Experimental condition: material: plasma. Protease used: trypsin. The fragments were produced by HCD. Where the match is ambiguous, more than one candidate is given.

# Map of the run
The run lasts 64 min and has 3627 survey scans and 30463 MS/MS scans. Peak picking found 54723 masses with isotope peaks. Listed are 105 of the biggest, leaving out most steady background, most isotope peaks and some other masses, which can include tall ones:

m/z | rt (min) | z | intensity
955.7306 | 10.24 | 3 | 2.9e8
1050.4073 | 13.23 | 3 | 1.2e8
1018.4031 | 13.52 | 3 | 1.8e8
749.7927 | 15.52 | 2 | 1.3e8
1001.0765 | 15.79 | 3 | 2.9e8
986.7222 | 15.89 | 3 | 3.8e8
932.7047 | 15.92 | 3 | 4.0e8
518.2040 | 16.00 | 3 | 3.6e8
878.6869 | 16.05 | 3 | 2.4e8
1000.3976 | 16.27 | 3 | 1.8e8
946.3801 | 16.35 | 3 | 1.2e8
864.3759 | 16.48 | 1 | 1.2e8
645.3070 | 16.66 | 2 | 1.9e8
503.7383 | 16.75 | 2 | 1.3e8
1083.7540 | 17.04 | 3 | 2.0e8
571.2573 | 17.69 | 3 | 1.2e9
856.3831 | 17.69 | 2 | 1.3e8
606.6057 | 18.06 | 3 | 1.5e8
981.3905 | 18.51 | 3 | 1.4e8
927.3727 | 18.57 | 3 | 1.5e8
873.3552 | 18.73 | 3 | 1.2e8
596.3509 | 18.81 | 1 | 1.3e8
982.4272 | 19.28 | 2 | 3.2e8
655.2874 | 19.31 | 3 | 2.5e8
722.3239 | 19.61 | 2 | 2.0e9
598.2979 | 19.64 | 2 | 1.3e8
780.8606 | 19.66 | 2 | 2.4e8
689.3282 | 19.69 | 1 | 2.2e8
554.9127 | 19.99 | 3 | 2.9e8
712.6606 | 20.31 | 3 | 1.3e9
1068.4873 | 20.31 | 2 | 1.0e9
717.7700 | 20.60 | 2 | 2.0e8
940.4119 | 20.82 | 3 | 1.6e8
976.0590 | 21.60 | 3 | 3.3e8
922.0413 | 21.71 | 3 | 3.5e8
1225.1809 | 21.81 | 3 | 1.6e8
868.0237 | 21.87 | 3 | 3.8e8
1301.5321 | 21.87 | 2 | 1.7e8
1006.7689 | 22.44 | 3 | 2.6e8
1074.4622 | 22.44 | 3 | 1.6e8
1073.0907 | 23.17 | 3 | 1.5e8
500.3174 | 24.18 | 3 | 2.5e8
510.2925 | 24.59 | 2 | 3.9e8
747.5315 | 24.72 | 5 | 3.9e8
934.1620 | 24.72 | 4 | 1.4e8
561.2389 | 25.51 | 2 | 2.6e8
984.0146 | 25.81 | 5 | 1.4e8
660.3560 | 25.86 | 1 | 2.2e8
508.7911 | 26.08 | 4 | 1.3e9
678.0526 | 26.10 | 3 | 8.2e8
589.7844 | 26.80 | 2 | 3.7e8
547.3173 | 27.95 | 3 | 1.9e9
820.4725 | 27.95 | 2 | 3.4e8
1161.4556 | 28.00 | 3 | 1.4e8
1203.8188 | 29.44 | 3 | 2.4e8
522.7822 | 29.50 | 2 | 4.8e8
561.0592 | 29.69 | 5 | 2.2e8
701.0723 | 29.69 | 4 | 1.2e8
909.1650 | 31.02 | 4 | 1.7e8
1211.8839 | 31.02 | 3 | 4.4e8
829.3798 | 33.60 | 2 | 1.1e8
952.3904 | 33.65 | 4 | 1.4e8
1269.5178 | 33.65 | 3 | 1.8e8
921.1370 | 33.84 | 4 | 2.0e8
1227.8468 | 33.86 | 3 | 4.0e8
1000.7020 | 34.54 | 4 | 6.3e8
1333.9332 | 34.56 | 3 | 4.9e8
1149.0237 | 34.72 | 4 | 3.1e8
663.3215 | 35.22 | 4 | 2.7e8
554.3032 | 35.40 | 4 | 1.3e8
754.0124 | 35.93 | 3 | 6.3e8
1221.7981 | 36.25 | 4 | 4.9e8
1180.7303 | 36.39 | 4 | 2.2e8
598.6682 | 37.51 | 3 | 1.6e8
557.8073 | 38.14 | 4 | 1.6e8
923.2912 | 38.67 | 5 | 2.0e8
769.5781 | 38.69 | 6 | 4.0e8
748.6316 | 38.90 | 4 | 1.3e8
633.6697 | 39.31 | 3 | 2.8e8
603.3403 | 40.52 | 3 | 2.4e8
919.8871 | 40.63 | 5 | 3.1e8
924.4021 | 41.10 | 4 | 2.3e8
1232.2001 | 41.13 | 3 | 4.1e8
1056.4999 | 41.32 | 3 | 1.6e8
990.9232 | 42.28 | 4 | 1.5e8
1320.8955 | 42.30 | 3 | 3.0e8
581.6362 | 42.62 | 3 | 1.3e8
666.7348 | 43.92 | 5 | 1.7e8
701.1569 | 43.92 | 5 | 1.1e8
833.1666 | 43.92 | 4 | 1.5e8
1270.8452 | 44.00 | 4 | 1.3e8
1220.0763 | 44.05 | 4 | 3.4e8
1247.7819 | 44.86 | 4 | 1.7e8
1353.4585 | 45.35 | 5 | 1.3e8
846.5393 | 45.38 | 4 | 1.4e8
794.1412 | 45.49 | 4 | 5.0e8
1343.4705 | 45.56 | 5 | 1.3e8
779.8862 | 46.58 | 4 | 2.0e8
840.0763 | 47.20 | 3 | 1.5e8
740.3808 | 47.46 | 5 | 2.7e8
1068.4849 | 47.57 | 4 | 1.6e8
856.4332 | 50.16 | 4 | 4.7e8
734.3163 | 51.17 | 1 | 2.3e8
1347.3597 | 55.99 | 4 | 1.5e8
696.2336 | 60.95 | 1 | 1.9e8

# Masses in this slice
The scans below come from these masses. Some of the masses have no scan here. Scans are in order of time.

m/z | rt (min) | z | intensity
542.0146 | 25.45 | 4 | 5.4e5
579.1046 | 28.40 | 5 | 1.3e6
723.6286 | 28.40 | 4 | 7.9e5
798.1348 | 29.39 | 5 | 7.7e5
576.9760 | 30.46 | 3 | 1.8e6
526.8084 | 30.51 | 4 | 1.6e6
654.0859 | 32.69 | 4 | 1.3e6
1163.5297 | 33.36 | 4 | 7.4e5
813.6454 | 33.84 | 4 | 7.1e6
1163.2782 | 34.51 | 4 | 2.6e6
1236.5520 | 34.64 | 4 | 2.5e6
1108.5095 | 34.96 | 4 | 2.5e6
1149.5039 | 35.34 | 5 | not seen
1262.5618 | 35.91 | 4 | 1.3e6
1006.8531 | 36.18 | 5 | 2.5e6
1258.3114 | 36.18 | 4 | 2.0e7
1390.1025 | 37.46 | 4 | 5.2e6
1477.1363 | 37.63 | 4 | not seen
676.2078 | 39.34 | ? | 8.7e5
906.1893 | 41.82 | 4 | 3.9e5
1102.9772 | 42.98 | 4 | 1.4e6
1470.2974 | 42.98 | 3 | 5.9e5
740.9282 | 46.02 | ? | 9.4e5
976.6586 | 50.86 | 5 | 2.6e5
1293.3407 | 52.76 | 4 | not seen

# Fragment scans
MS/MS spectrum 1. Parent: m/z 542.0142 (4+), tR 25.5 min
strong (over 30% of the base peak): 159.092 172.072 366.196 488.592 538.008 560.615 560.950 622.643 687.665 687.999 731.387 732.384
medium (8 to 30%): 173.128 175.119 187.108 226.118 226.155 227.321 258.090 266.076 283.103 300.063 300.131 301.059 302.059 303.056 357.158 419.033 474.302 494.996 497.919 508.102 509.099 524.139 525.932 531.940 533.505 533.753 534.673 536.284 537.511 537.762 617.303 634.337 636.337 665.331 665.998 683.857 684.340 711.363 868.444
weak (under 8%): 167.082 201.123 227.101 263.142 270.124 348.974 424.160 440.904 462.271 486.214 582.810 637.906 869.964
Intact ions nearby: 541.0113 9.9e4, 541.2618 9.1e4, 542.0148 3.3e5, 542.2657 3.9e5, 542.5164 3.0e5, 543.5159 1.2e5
Candidate: NGQWSEPPKC(cam)LHPC(cam)VISR
Conf.: very strong
Peak identities:
159.092 imm. W
172.072 b(2)
173.128 IS-CO internal
175.119 y(1)
201.123 IS internal
226.155 PK internal
227.101 EP internal
258.090 PC(cam) internal
283.103 b(3)-NH3
300.131 b(3)
357.158 PC(cam)V internal
366.196 y(6)^2+
474.302 y(4)
486.214 b(4)
488.592 y(12)^3+
537.511 precursor-H2O^4+
537.762 precursor-NH3^4+
560.615 y(14)^3+
560.950 y(14)^3+ 13C
617.303 y(5)-NH3
622.643 y(15)^3+
634.337 y(5)
665.331 y(16)^3+
683.857 y(11)^2+
684.340 y(17)^3+
731.387 y(6)
732.384 y(12)^2+
868.444 y(7)

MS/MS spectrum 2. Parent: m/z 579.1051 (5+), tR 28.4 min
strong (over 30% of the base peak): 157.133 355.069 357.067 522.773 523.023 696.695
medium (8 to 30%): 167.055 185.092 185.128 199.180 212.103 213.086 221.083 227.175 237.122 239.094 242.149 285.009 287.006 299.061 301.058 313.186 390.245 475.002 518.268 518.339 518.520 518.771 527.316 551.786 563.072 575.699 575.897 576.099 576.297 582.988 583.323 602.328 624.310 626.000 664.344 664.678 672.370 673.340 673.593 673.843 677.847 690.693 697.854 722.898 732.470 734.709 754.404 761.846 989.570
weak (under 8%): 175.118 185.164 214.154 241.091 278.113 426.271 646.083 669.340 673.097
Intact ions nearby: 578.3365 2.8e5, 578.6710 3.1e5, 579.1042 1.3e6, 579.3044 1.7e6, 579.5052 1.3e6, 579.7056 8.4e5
Candidate: AIQLTYNPDESSKPNMIDAATLKSRK
Conf.: very strong
Peak identities:
157.133 a(2)
185.128 b(2)
313.186 b(3)
390.245 y(3)
426.271 b(4)
518.339 y(4)
527.316 b(5)
575.699 precursor-NH3^5+
575.897 precursor-NH3^5+ 13C
576.099 precursor-NH3^5+ 13C2
576.297 precursor-NH3^5+ 13C3
582.988 y(16)^3+
583.323 y(16)^3+ 13C
626.000 y(17)^3+
664.344 y(18)^3+
664.678 y(18)^3+ 13C
672.370 b(6)-H2O
696.695 y(19)^3+
722.898 y(13)^2+
732.470 y(6)
734.709 y(20)^3+
989.570 y(9)

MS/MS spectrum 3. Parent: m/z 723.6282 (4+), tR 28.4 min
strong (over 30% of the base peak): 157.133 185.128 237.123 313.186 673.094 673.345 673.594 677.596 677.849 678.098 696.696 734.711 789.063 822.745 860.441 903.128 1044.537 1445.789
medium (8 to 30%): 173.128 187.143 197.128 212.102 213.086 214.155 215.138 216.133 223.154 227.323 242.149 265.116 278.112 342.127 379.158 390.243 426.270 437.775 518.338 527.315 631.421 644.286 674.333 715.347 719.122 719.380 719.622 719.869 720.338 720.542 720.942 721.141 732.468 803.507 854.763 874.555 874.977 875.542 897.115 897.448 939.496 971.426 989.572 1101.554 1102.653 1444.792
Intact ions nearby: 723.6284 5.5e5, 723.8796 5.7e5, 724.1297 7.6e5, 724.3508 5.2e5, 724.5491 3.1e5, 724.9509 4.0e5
Same neutral mass as scan 2, at another charge and at about the same time. The peaks in common include scan 2's b(4), b(5), y(3), y(4), y(6), y(9), y(19)^3+ and y(20)^3+.
Candidate: AIQLTYNPDESSKPNMIDAATLKSRK
Conf.: very strong
Peak identities:
157.133 a(2)
185.128 b(2)
187.143 LT-CO internal
197.128 LT-H2O internal
212.102 NP internal
213.086 PD internal
214.155 IQ-CO internal
215.138 LT internal
216.133 SK internal
237.123 TY-CO internal
242.149 IQ internal
265.116 TY internal
278.112 YN internal
313.186 b(3)
342.127 PDE internal
379.158 TYN internal
390.243 y(3)
426.270 b(4)
437.775 y(8)^2+
518.338 y(4)
527.315 b(5)
631.421 y(5)
644.286 PDESSK internal
677.596 y(24)^4+
677.849 y(24)^4+ 13C
678.098 y(24)^4+ 13C2
696.696 y(19)^3+
715.347 b(13)-H2O^2+
719.122 precursor-H2O^4+
719.380 precursor-H2O^4+ 13C
732.468 y(6)
734.711 y(20)^3+
789.063 y(21)^3+
803.507 y(7)
822.745 y(22)^3+
860.441 y(23)^3+
903.128 y(24)^3+
989.572 y(9)
1044.537 y(19)^2+
1101.554 y(20)^2+
1102.653 y(10)
1444.792 y(13)
1445.789 y(13) 13C

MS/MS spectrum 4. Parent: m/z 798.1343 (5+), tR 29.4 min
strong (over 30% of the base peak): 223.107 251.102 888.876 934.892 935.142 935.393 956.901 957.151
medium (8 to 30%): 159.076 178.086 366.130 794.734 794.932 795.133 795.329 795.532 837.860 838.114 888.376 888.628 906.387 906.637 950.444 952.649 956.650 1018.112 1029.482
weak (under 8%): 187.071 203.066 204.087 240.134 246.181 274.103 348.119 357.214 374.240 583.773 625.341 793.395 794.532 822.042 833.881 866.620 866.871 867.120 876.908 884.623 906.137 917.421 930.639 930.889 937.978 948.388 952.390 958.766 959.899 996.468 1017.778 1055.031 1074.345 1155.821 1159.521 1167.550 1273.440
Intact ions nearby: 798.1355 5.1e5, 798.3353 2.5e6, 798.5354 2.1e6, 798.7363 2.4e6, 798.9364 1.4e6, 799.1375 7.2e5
Candidate: YSDASDC(cam)HGEDSQAFC(cam)EKFSGQLNSHGC(cam)FYQQVK
Conf.: strong
Peak identities:
223.107 a(2)
246.181 y(2)
251.102 b(2)
348.119 b(3)-H2O
357.214 y(3)-NH3
366.130 b(3)
374.240 y(3)
583.773 y(9)^2+
794.532 precursor-H2O^5+
794.734 precursor-NH3^5+
794.932 precursor-NH3^5+ 13C
795.133 precursor-NH3^5+ 13C2
795.329 precursor-NH3^5+ 13C3
822.042 y(20)^3+
876.908 y(15)^2+
917.421 y(23)^3+
950.444 y(16)^2+
1017.778 y(26)^3+
1018.112 y(26)^3+ 13C
1029.482 y(8)

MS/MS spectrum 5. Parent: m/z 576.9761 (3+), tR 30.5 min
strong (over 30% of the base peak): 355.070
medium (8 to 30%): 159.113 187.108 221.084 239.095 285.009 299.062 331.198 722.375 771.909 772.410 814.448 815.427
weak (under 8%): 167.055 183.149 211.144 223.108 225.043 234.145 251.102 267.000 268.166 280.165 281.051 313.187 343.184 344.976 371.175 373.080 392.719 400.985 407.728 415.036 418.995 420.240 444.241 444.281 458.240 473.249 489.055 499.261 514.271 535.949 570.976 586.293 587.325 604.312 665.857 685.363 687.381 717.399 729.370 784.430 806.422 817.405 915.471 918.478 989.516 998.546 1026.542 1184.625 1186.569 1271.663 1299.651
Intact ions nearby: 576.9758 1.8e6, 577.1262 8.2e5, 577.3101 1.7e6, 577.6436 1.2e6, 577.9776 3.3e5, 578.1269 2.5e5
Candidate: VSVNERVMPIC(cam)LPSK
Conf.: very strong
Peak identities:
159.113 a(2)
187.108 b(2)
234.145 y(2)
268.166 b(3)-H2O
313.187 y(3)-H2O
331.198 y(3)
343.184 b(6)^2+
371.175 PIC(cam) internal
392.719 b(7)^2+
407.728 y(7)^2+
444.281 y(4)
458.240 b(8)^2+
473.249 y(8)^2+
499.261 VNER internal
514.271 y(9)-NH3^2+
570.976 precursor-H2O^3+
604.312 y(5)
685.363 b(6)
717.399 y(6)
722.375 y(12)^2+
771.909 y(13)^2+
772.410 y(13)^2+ 13C
784.430 b(7)
806.422 y(14)-H2O^2+
814.448 y(7)
815.427 y(14)^2+
915.471 b(8)
1026.542 y(9)-H2O

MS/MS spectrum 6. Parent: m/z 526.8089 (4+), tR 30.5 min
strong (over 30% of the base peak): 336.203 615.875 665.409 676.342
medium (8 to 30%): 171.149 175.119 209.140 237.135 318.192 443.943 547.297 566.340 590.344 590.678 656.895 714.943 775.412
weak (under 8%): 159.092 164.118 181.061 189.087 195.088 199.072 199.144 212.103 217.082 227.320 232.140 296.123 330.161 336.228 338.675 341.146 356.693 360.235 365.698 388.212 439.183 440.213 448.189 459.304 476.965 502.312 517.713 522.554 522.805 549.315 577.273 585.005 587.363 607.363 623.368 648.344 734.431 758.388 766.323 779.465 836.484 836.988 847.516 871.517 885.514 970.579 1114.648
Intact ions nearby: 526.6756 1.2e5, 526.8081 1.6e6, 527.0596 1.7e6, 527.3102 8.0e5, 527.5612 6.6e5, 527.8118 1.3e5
Candidate: HVVPNEVVVQRLFQVKGR
Conf.: very strong
Peak identities:
171.149 VV-CO internal
175.119 y(1)
199.144 VV internal
209.140 a(2)
212.103 PN internal
232.140 y(2)
237.135 b(2)
318.192 b(3)-H2O
330.161 b(6)-NH3^2+
336.203 b(3)
338.675 b(6)^2+
341.146 PNE internal
360.235 y(3)
388.212 b(7)^2+
440.213 VPNE internal
443.943 y(11)^3+
459.304 y(4)
476.965 y(12)^3+
502.312 y(8)^2+
522.554 precursor-NH3^4+
522.805 precursor-NH3^4+ 13C
547.297 b(5)
549.315 b(14)^3+
566.340 y(9)^2+
587.363 y(5)
590.344 y(15)^3+
590.678 y(15)^3+ 13C
607.363 y(10)-NH3^2+
615.875 y(10)^2+
623.368 y(16)^3+
648.344 a(6)
656.895 y(11)-NH3^2+
665.409 y(11)^2+
676.342 b(6)
714.943 y(12)^2+
734.431 y(6)
758.388 b(7)-NH3
775.412 b(7)
779.465 y(13)^2+
836.484 y(14)^2+
836.988 y(14)^2+ 13C
847.516 y(7)
1114.648 y(9)-NH3

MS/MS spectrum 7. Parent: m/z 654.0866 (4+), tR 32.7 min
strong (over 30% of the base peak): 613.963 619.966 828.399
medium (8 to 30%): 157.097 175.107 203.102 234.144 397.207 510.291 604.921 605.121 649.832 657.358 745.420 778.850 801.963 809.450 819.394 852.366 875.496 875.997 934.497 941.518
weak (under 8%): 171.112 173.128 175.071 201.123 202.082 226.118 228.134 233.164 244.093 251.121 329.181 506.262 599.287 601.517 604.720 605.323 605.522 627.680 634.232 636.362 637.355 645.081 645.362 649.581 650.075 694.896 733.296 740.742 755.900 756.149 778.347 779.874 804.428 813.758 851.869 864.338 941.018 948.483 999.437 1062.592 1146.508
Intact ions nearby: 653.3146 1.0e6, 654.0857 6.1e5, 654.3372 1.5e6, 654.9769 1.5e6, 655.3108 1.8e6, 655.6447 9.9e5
Candidate: SSSNEEVMFLTVQVKGPTQEFKK
Conf.: strong
Peak identities:
175.071 b(2)
244.093 b(3)-H2O
329.181 TVQ internal
627.680 y(16)^3+
634.232 b(6)
636.362 y(11)-H2O^2+
645.362 y(11)^2+
649.581 precursor-H2O^4+
649.832 precursor-NH3^4+
694.896 y(12)^2+
733.296 b(7)
745.420 y(13)^2+
801.963 y(14)^2+
813.758 y(21)^3+
864.338 b(8)
875.496 y(15)^2+
875.997 y(15)^2+ 13C
934.497 y(8)
941.018 y(16)^2+
941.518 y(16)^2+ 13C
1062.592 y(9)

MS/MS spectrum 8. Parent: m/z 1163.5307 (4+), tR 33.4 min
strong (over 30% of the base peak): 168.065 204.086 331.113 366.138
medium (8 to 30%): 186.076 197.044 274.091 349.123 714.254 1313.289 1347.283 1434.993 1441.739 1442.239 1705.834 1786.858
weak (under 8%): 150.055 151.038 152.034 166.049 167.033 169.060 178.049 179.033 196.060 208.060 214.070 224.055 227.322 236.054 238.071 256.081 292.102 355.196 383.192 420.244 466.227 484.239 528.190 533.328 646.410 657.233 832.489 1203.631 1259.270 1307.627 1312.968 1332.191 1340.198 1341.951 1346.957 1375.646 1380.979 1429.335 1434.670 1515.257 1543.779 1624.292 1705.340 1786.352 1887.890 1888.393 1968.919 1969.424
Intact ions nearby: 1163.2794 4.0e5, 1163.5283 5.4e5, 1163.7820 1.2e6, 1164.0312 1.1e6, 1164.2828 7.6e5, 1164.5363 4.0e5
Candidate: MVSHHNLTTGATLINEQWLLTTAK with an N-glycan of about 1972 Da, composition not settled
Conf.: strong
Peak identities:
168.065 HexNAc-2H2O
186.076 HexNAc-H2O
204.086 HexNAc
366.138 HexHexNAc
420.244 y(4)
528.190 Hex2HexNAc
533.328 y(5)
646.410 y(6)
832.489 y(7)
1203.631 y(10)
1340.198 Y0^2+
1441.739 Y1^2+
1442.239 Y1^2+ 13C
1624.292 Y3^2+
1705.340 Y4^2+
1705.834 Y4^2+ 13C
1786.352 Y5^2+
1786.858 Y5^2+ 13C

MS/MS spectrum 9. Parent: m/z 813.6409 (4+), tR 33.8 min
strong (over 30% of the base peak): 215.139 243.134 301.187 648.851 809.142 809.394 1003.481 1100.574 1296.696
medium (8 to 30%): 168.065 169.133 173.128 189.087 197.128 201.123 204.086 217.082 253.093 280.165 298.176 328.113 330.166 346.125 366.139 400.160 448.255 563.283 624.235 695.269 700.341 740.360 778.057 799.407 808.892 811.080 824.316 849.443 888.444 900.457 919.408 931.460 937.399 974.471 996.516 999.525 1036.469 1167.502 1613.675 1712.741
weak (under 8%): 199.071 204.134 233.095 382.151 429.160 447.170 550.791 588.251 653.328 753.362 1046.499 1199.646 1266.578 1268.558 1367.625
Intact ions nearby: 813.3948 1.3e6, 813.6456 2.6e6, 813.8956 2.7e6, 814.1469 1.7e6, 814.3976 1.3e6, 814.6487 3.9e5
Candidate: LESEETMVLEAHDAQ(deam)GDVPVTVTVHDFPGK
Conf.: moderate
Peak identities:
169.133 VP-CO internal
173.128 VT-CO internal
189.087 ES-CO internal
197.128 VP internal
199.071 ES-H2O internal
201.123 VT internal
204.134 y(2)
215.139 a(2)
217.082 ES internal
233.095 TM internal
243.134 b(2)
253.093 HD internal
280.165 PVT-H2O internal
298.176 PVT internal
301.187 y(3)
328.113 ESE-H2O internal
330.166 b(3)
346.125 ESE internal
400.160 HDF internal
447.170 SEET internal
448.255 y(4)
550.791 y(10)^2+
563.283 y(5)
588.251 b(5)
648.851 y(12)^2+
700.341 y(6)
799.407 y(7)
809.142 precursor-H2O^4+
809.394 precursor-H2O^4+ 13C
900.457 y(8)
919.408 b(8)
999.525 y(9)
1100.574 y(10)
1199.646 y(11)
1296.696 y(12)

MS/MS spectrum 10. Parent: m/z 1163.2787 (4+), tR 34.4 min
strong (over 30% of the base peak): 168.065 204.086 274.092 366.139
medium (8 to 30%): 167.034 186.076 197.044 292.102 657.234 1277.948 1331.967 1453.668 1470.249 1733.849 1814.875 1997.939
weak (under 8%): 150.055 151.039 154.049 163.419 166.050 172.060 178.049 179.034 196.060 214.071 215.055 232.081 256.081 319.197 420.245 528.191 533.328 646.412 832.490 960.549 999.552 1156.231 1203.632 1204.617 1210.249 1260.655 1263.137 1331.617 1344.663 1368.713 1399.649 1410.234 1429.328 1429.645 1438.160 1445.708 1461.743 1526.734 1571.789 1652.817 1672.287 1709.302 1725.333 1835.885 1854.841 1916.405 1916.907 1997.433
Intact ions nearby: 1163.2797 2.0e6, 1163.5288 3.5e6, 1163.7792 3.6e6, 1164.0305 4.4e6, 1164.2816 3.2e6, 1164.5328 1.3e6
Candidate: unassigned

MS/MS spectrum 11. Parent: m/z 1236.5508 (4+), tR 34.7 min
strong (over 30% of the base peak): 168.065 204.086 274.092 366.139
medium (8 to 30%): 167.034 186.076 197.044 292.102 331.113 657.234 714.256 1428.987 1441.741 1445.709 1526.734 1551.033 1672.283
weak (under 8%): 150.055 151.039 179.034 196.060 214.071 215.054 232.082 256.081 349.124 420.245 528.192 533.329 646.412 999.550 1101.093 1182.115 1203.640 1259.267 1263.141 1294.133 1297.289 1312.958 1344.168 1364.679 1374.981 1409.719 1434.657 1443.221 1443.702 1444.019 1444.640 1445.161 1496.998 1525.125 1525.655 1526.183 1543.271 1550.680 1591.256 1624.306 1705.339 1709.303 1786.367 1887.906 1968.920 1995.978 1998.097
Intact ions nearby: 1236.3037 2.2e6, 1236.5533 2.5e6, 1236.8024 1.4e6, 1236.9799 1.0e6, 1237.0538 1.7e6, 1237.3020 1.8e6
Candidate: unidentified

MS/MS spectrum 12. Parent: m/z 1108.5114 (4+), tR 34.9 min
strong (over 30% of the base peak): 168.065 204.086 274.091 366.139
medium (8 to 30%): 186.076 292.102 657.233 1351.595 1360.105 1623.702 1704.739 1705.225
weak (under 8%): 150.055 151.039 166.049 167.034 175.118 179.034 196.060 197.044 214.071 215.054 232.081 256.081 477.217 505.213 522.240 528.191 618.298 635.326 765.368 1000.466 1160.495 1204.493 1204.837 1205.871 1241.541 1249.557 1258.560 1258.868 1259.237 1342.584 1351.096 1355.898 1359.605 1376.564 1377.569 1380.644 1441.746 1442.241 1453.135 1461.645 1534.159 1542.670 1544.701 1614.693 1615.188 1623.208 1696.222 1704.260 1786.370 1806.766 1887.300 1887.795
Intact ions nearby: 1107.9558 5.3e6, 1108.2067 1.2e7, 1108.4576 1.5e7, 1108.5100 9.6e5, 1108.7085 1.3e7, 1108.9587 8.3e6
Candidate: no reliable match

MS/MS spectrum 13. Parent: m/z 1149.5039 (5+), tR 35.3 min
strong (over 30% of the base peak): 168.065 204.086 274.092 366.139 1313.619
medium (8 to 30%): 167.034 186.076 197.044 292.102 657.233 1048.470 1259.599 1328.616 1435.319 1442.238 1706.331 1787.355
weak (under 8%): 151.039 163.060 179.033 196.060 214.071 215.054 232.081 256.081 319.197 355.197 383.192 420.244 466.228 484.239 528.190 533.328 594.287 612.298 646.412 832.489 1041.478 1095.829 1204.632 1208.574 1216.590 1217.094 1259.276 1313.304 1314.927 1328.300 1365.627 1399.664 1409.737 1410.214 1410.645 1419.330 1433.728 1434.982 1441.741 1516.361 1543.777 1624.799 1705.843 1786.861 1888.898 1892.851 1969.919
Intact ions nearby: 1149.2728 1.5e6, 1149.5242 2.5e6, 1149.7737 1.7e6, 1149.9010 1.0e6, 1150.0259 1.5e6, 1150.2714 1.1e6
Candidate: no confident match

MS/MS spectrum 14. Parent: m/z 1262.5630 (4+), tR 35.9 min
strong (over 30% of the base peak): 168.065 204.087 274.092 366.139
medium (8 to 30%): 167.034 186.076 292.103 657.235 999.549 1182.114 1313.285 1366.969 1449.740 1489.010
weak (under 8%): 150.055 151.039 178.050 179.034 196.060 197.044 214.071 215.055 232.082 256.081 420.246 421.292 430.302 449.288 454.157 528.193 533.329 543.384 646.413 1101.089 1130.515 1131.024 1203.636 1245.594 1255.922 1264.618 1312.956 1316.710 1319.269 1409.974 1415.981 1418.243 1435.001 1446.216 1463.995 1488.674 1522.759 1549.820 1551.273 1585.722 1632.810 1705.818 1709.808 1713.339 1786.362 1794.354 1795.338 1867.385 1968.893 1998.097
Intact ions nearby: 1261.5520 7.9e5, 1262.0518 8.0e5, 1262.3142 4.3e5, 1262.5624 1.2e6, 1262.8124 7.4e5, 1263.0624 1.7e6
Candidate: M(ox)VSHHN(HexNAc4Hex5Fuc1NeuAc2)LTTGATLINEQWLLTTAK isolated at M+1
Conf.: strong
Peak identities:
168.065 HexNAc-2H2O
186.076 HexNAc-H2O
204.087 HexNAc
274.092 NeuAc-H2O
292.103 NeuAc
366.139 HexHexNAc
420.246 y(4)
528.193 Hex2HexNAc
533.329 y(5)
646.413 y(6)
657.235 HexHexNAcNeuAc
1203.636 y(10)
1316.710 y(11)
1449.740 Y1^2+
1522.759 Y1+Fuc^2+
1551.273 Y2^2+
1713.339 Y4^2+
1794.354 Y5^2+

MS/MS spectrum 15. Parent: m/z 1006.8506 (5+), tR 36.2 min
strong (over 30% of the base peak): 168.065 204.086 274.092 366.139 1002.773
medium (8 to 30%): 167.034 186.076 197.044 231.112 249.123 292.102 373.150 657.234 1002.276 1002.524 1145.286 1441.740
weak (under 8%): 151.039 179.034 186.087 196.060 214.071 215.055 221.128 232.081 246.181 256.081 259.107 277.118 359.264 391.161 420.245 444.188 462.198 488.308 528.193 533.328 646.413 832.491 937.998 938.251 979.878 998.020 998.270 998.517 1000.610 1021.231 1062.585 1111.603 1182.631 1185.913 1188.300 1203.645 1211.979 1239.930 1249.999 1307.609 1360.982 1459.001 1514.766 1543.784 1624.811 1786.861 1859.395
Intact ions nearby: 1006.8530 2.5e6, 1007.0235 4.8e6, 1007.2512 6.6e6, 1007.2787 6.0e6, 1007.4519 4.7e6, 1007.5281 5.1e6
Candidate: MVSHHN(HexNAc4Hex5Fuc1NeuAc2)LTTGATLINEQWLLTTAK
Conf.: strong
Peak identities:
168.065 HexNAc-2H2O
186.076 HexNAc-H2O
204.086 HexNAc
274.092 NeuAc-H2O
292.102 NeuAc
366.139 HexHexNAc
420.245 y(4)
444.188 EQW internal
528.193 Hex2HexNAc
533.328 y(5)
646.413 y(6)
657.234 HexHexNAcNeuAc
832.491 y(7)
1203.645 y(10)
1441.740 Y1^2+
1514.766 Y1+Fuc^2+

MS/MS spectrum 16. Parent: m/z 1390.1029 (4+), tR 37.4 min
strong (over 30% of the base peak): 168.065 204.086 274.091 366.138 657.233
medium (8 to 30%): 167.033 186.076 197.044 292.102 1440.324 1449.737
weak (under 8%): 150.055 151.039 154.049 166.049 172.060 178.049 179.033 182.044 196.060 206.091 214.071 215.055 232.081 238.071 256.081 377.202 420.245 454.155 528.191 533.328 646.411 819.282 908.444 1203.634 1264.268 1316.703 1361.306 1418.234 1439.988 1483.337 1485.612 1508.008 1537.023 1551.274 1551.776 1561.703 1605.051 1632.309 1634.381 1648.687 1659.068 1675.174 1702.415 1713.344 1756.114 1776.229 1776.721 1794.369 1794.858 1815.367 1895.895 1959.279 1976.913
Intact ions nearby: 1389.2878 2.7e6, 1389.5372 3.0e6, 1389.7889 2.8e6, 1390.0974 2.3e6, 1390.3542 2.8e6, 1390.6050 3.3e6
Candidate: M(ox)VSHHN(HexNAc5Hex6NeuAc3)LTTGATLINEQWLLTTAK isolated at M+1
Conf.: strong
Peak identities:
168.065 HexNAc-2H2O
186.076 HexNAc-H2O
204.086 HexNAc
274.091 NeuAc-H2O
292.102 NeuAc
366.138 HexHexNAc
420.245 y(4)
528.191 Hex2HexNAc
533.328 y(5)
646.411 y(6)
657.233 HexHexNAcNeuAc
1203.634 y(10)
1449.737 Y1^2+
1551.274 Y2^2+
1551.776 Y2^2+ 13C
1632.309 Y3^2+

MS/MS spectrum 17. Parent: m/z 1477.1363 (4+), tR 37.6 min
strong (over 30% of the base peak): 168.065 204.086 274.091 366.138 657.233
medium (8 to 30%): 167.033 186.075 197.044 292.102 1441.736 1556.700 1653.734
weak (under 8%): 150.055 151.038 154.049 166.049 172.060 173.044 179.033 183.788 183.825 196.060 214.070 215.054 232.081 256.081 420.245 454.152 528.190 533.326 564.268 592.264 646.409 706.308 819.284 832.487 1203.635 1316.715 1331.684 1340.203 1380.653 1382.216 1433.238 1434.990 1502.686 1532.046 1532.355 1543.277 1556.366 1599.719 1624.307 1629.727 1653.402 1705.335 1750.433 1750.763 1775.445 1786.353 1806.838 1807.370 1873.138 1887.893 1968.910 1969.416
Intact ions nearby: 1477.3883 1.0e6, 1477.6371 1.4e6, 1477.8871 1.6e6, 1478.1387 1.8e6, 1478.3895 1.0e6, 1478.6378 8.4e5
Candidate: MVSHHN(HexNAc6Hex7NeuAc3)LTTGATLINEQWLLTTAK
Conf.: strong
Peak identities:
168.065 HexNAc-2H2O
186.075 HexNAc-H2O
204.086 HexNAc
274.091 NeuAc-H2O
292.102 NeuAc
366.138 HexHexNAc
420.245 y(4)
528.190 Hex2HexNAc
533.326 y(5)
564.268 a(5)
592.264 b(5)
646.409 y(6)
657.233 HexHexNAcNeuAc
706.308 b(6)
832.487 y(7)
1203.635 y(10)
1316.715 y(11)
1340.203 Y0^2+
1441.736 Y1^2+
1543.277 Y2^2+
1624.307 Y3^2+
1705.335 Y4^2+
1786.353 Y5^2+

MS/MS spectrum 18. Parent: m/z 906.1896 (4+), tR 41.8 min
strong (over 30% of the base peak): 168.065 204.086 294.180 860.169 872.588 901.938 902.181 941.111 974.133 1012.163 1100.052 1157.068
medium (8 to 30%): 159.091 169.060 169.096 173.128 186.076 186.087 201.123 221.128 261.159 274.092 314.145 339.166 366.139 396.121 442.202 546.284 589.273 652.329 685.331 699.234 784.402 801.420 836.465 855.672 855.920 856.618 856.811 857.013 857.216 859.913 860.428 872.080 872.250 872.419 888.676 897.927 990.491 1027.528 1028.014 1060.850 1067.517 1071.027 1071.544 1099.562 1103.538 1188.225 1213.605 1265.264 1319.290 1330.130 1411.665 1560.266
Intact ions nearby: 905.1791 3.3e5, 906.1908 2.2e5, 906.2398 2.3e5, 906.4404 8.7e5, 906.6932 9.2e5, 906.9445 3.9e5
Candidate: ANQQFLVYCEIDGSGNGWTVFQKRLDGSVDFK
Conf.: strong
Peak identities:
159.091 imm. W
169.060 b(2)-NH3
186.087 b(2)
294.180 y(2)
314.145 b(3)
396.121 YCE internal
442.202 b(4)
589.273 b(5)
652.329 y(6)
685.331 b(6)-NH3
784.402 b(7)-NH3
801.420 b(7)
859.913 y(30)^4+
860.169 y(30)^4+ 13C
860.428 y(30)^4+ 13C2
901.938 precursor-NH3^4+
902.181 precursor-NH3^4+ 13C
941.111 y(25)^3+
974.133 y(26)^3+
990.491 y(17)-NH3^2+
1027.528 y(18)^2+
1060.850 y(28)^3+
1099.562 y(20)^2+
1103.538 y(29)^3+
1157.068 y(21)^2+
1213.605 y(22)^2+

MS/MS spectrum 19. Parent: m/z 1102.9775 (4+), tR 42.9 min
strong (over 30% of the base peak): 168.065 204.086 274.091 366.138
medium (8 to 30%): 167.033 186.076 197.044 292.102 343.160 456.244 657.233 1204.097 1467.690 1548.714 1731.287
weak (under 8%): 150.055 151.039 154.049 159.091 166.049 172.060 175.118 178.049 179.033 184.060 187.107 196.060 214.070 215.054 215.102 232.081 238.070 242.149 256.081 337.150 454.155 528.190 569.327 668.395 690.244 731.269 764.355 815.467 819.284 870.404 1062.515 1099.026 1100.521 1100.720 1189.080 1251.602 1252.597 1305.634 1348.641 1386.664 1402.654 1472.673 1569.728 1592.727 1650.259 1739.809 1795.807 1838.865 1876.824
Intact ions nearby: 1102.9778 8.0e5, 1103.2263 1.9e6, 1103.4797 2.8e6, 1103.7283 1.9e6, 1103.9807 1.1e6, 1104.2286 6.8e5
Candidate: DVQIIVFPEDGIHGFN(HexNAc4Hex5NeuAc2)FTR
Conf.: strong
Peak identities:
168.065 HexNAc-2H2O
175.118 y(1)
186.076 HexNAc-H2O
187.107 a(2)
204.086 HexNAc
215.102 b(2)
242.149 QI internal
274.091 NeuAc-H2O
292.102 NeuAc
343.160 b(3)
366.138 HexHexNAc
456.244 b(4)
528.190 Hex2HexNAc
569.327 b(5)
657.233 HexHexNAcNeuAc
668.395 b(6)
815.467 b(7)
1204.097 Y1^2+
1305.634 Y2^2+
1386.664 Y3^2+
1467.690 Y4^2+
1548.714 Y5^2+

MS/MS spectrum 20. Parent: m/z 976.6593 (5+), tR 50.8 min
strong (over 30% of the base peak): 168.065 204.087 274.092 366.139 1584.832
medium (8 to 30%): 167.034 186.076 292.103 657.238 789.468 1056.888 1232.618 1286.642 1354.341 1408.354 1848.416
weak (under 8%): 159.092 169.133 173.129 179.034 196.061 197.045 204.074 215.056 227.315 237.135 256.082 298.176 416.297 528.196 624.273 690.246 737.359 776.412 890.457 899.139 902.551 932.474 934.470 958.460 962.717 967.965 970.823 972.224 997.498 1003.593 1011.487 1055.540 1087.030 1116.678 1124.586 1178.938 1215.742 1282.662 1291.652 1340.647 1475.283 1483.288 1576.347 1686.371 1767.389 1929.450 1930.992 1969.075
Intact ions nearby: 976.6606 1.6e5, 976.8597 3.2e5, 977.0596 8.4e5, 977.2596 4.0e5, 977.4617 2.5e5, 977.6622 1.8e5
Candidate: VHN(HexNAc4Hex5NeuAc1)GSEILFSYFQDLVITLPFELRK
Conf.: strong
Peak identities:
168.065 HexNAc-2H2O
186.076 HexNAc-H2O
204.087 HexNAc
237.135 b(2)
274.092 NeuAc-H2O
292.103 NeuAc
366.139 HexHexNAc
416.297 y(3)
528.196 Hex2HexNAc
624.273 b(6)
657.238 HexHexNAcNeuAc
737.359 b(7)
789.468 y(6)
902.551 y(7)
997.498 b(9)
1003.593 y(8)
1056.888 Y1^3+
1116.678 y(9)
1124.586 Y2^3+
1215.742 y(10)
1232.618 Y4^3+
1286.642 Y5^3+
1483.288 Y0^2+
1584.832 Y1^2+
1686.371 Y2^2+
1767.389 Y3^2+
1848.416 Y4^2+
1929.450 Y5^2+
1969.075 y(16)

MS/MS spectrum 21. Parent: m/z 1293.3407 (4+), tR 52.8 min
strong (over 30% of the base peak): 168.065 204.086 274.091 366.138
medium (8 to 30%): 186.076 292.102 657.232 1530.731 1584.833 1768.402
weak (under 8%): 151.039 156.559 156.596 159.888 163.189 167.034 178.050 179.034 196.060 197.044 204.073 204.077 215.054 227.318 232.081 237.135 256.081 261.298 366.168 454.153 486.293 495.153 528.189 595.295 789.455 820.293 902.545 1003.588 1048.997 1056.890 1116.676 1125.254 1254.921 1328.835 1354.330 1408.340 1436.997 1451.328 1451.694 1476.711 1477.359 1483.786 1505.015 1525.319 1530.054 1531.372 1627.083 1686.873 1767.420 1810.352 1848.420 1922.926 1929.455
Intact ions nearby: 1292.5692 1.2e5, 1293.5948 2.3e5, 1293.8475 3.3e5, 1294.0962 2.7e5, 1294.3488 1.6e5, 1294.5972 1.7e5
Candidate: VHN(HexNAc4Hex5NeuAc2)GSEILFSYFQDLVITLPFELRK
Conf.: strong
Peak identities:
168.065 HexNAc-2H2O
186.076 HexNAc-H2O
204.086 HexNAc
237.135 b(2)
274.091 NeuAc-H2O
292.102 NeuAc
366.138 HexHexNAc
528.189 Hex2HexNAc
657.232 HexHexNAcNeuAc
789.455 y(6)
902.545 y(7)
1003.588 y(8)
1056.890 Y1^3+
1116.676 y(9)
1328.835 y(11)
1584.833 Y1^2+
1767.420 Y3^2+
1848.420 Y4^2+
1929.455 Y5^2+

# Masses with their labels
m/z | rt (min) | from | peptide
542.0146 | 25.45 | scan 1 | NGQWSEPPKC(cam)LHPC(cam)VISR
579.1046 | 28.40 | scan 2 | AIQLTYNPDESSKPNMIDAATLKSRK
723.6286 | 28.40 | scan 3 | AIQLTYNPDESSKPNMIDAATLKSRK
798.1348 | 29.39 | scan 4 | YSDASDC(cam)HGEDSQAFC(cam)EKFSGQLNSHGC(cam)FYQQVK
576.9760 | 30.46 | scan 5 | VSVNERVMPIC(cam)LPSK
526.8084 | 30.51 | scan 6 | HVVPNEVVVQRLFQVKGR
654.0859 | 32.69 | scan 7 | SSSNEEVMFLTVQVKGPTQEFKK
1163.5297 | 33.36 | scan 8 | MVSHHNLTTGATLINEQWLLTTAK carrying about 1972 Da of N-glycan of unsettled composition
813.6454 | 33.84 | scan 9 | LESEETMVLEAHDAQ(deam)GDVPVTVTVHDFPGK (uncertain)
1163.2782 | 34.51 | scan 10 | unlabelled
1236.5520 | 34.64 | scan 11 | unlabelled
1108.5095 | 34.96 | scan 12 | unlabelled
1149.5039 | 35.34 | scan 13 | unlabelled
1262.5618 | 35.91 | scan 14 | M(ox)VSHHN(HexNAc4Hex5Fuc1NeuAc2)LTTGATLINEQWLLTTAK isolated at M+1
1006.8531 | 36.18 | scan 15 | MVSHHN(HexNAc4Hex5Fuc1NeuAc2)LTTGATLINEQWLLTTAK
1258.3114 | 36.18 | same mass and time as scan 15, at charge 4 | MVSHHN(HexNAc4Hex5Fuc1NeuAc2)LTTGATLINEQWLLTTAK
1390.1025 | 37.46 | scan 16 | M(ox)VSHHN(HexNAc5Hex6NeuAc3)LTTGATLINEQWLLTTAK isolated at M+1
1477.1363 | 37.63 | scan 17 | MVSHHN(HexNAc6Hex7NeuAc3)LTTGATLINEQWLLTTAK
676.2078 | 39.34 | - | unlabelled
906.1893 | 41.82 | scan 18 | ANQQFLVYCEIDGSGNGWTVFQKRLDGSVDFK
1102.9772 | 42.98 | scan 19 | DVQIIVFPEDGIHGFN(HexNAc4Hex5NeuAc2)FTR
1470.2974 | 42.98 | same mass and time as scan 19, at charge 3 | DVQIIVFPEDGIHGFN(HexNAc4Hex5NeuAc2)FTR
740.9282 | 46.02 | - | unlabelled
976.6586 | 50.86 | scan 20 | VHN(HexNAc4Hex5NeuAc1)GSEILFSYFQDLVITLPFELRK
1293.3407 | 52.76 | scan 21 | VHN(HexNAc4Hex5NeuAc2)GSEILFSYFQDLVITLPFELRK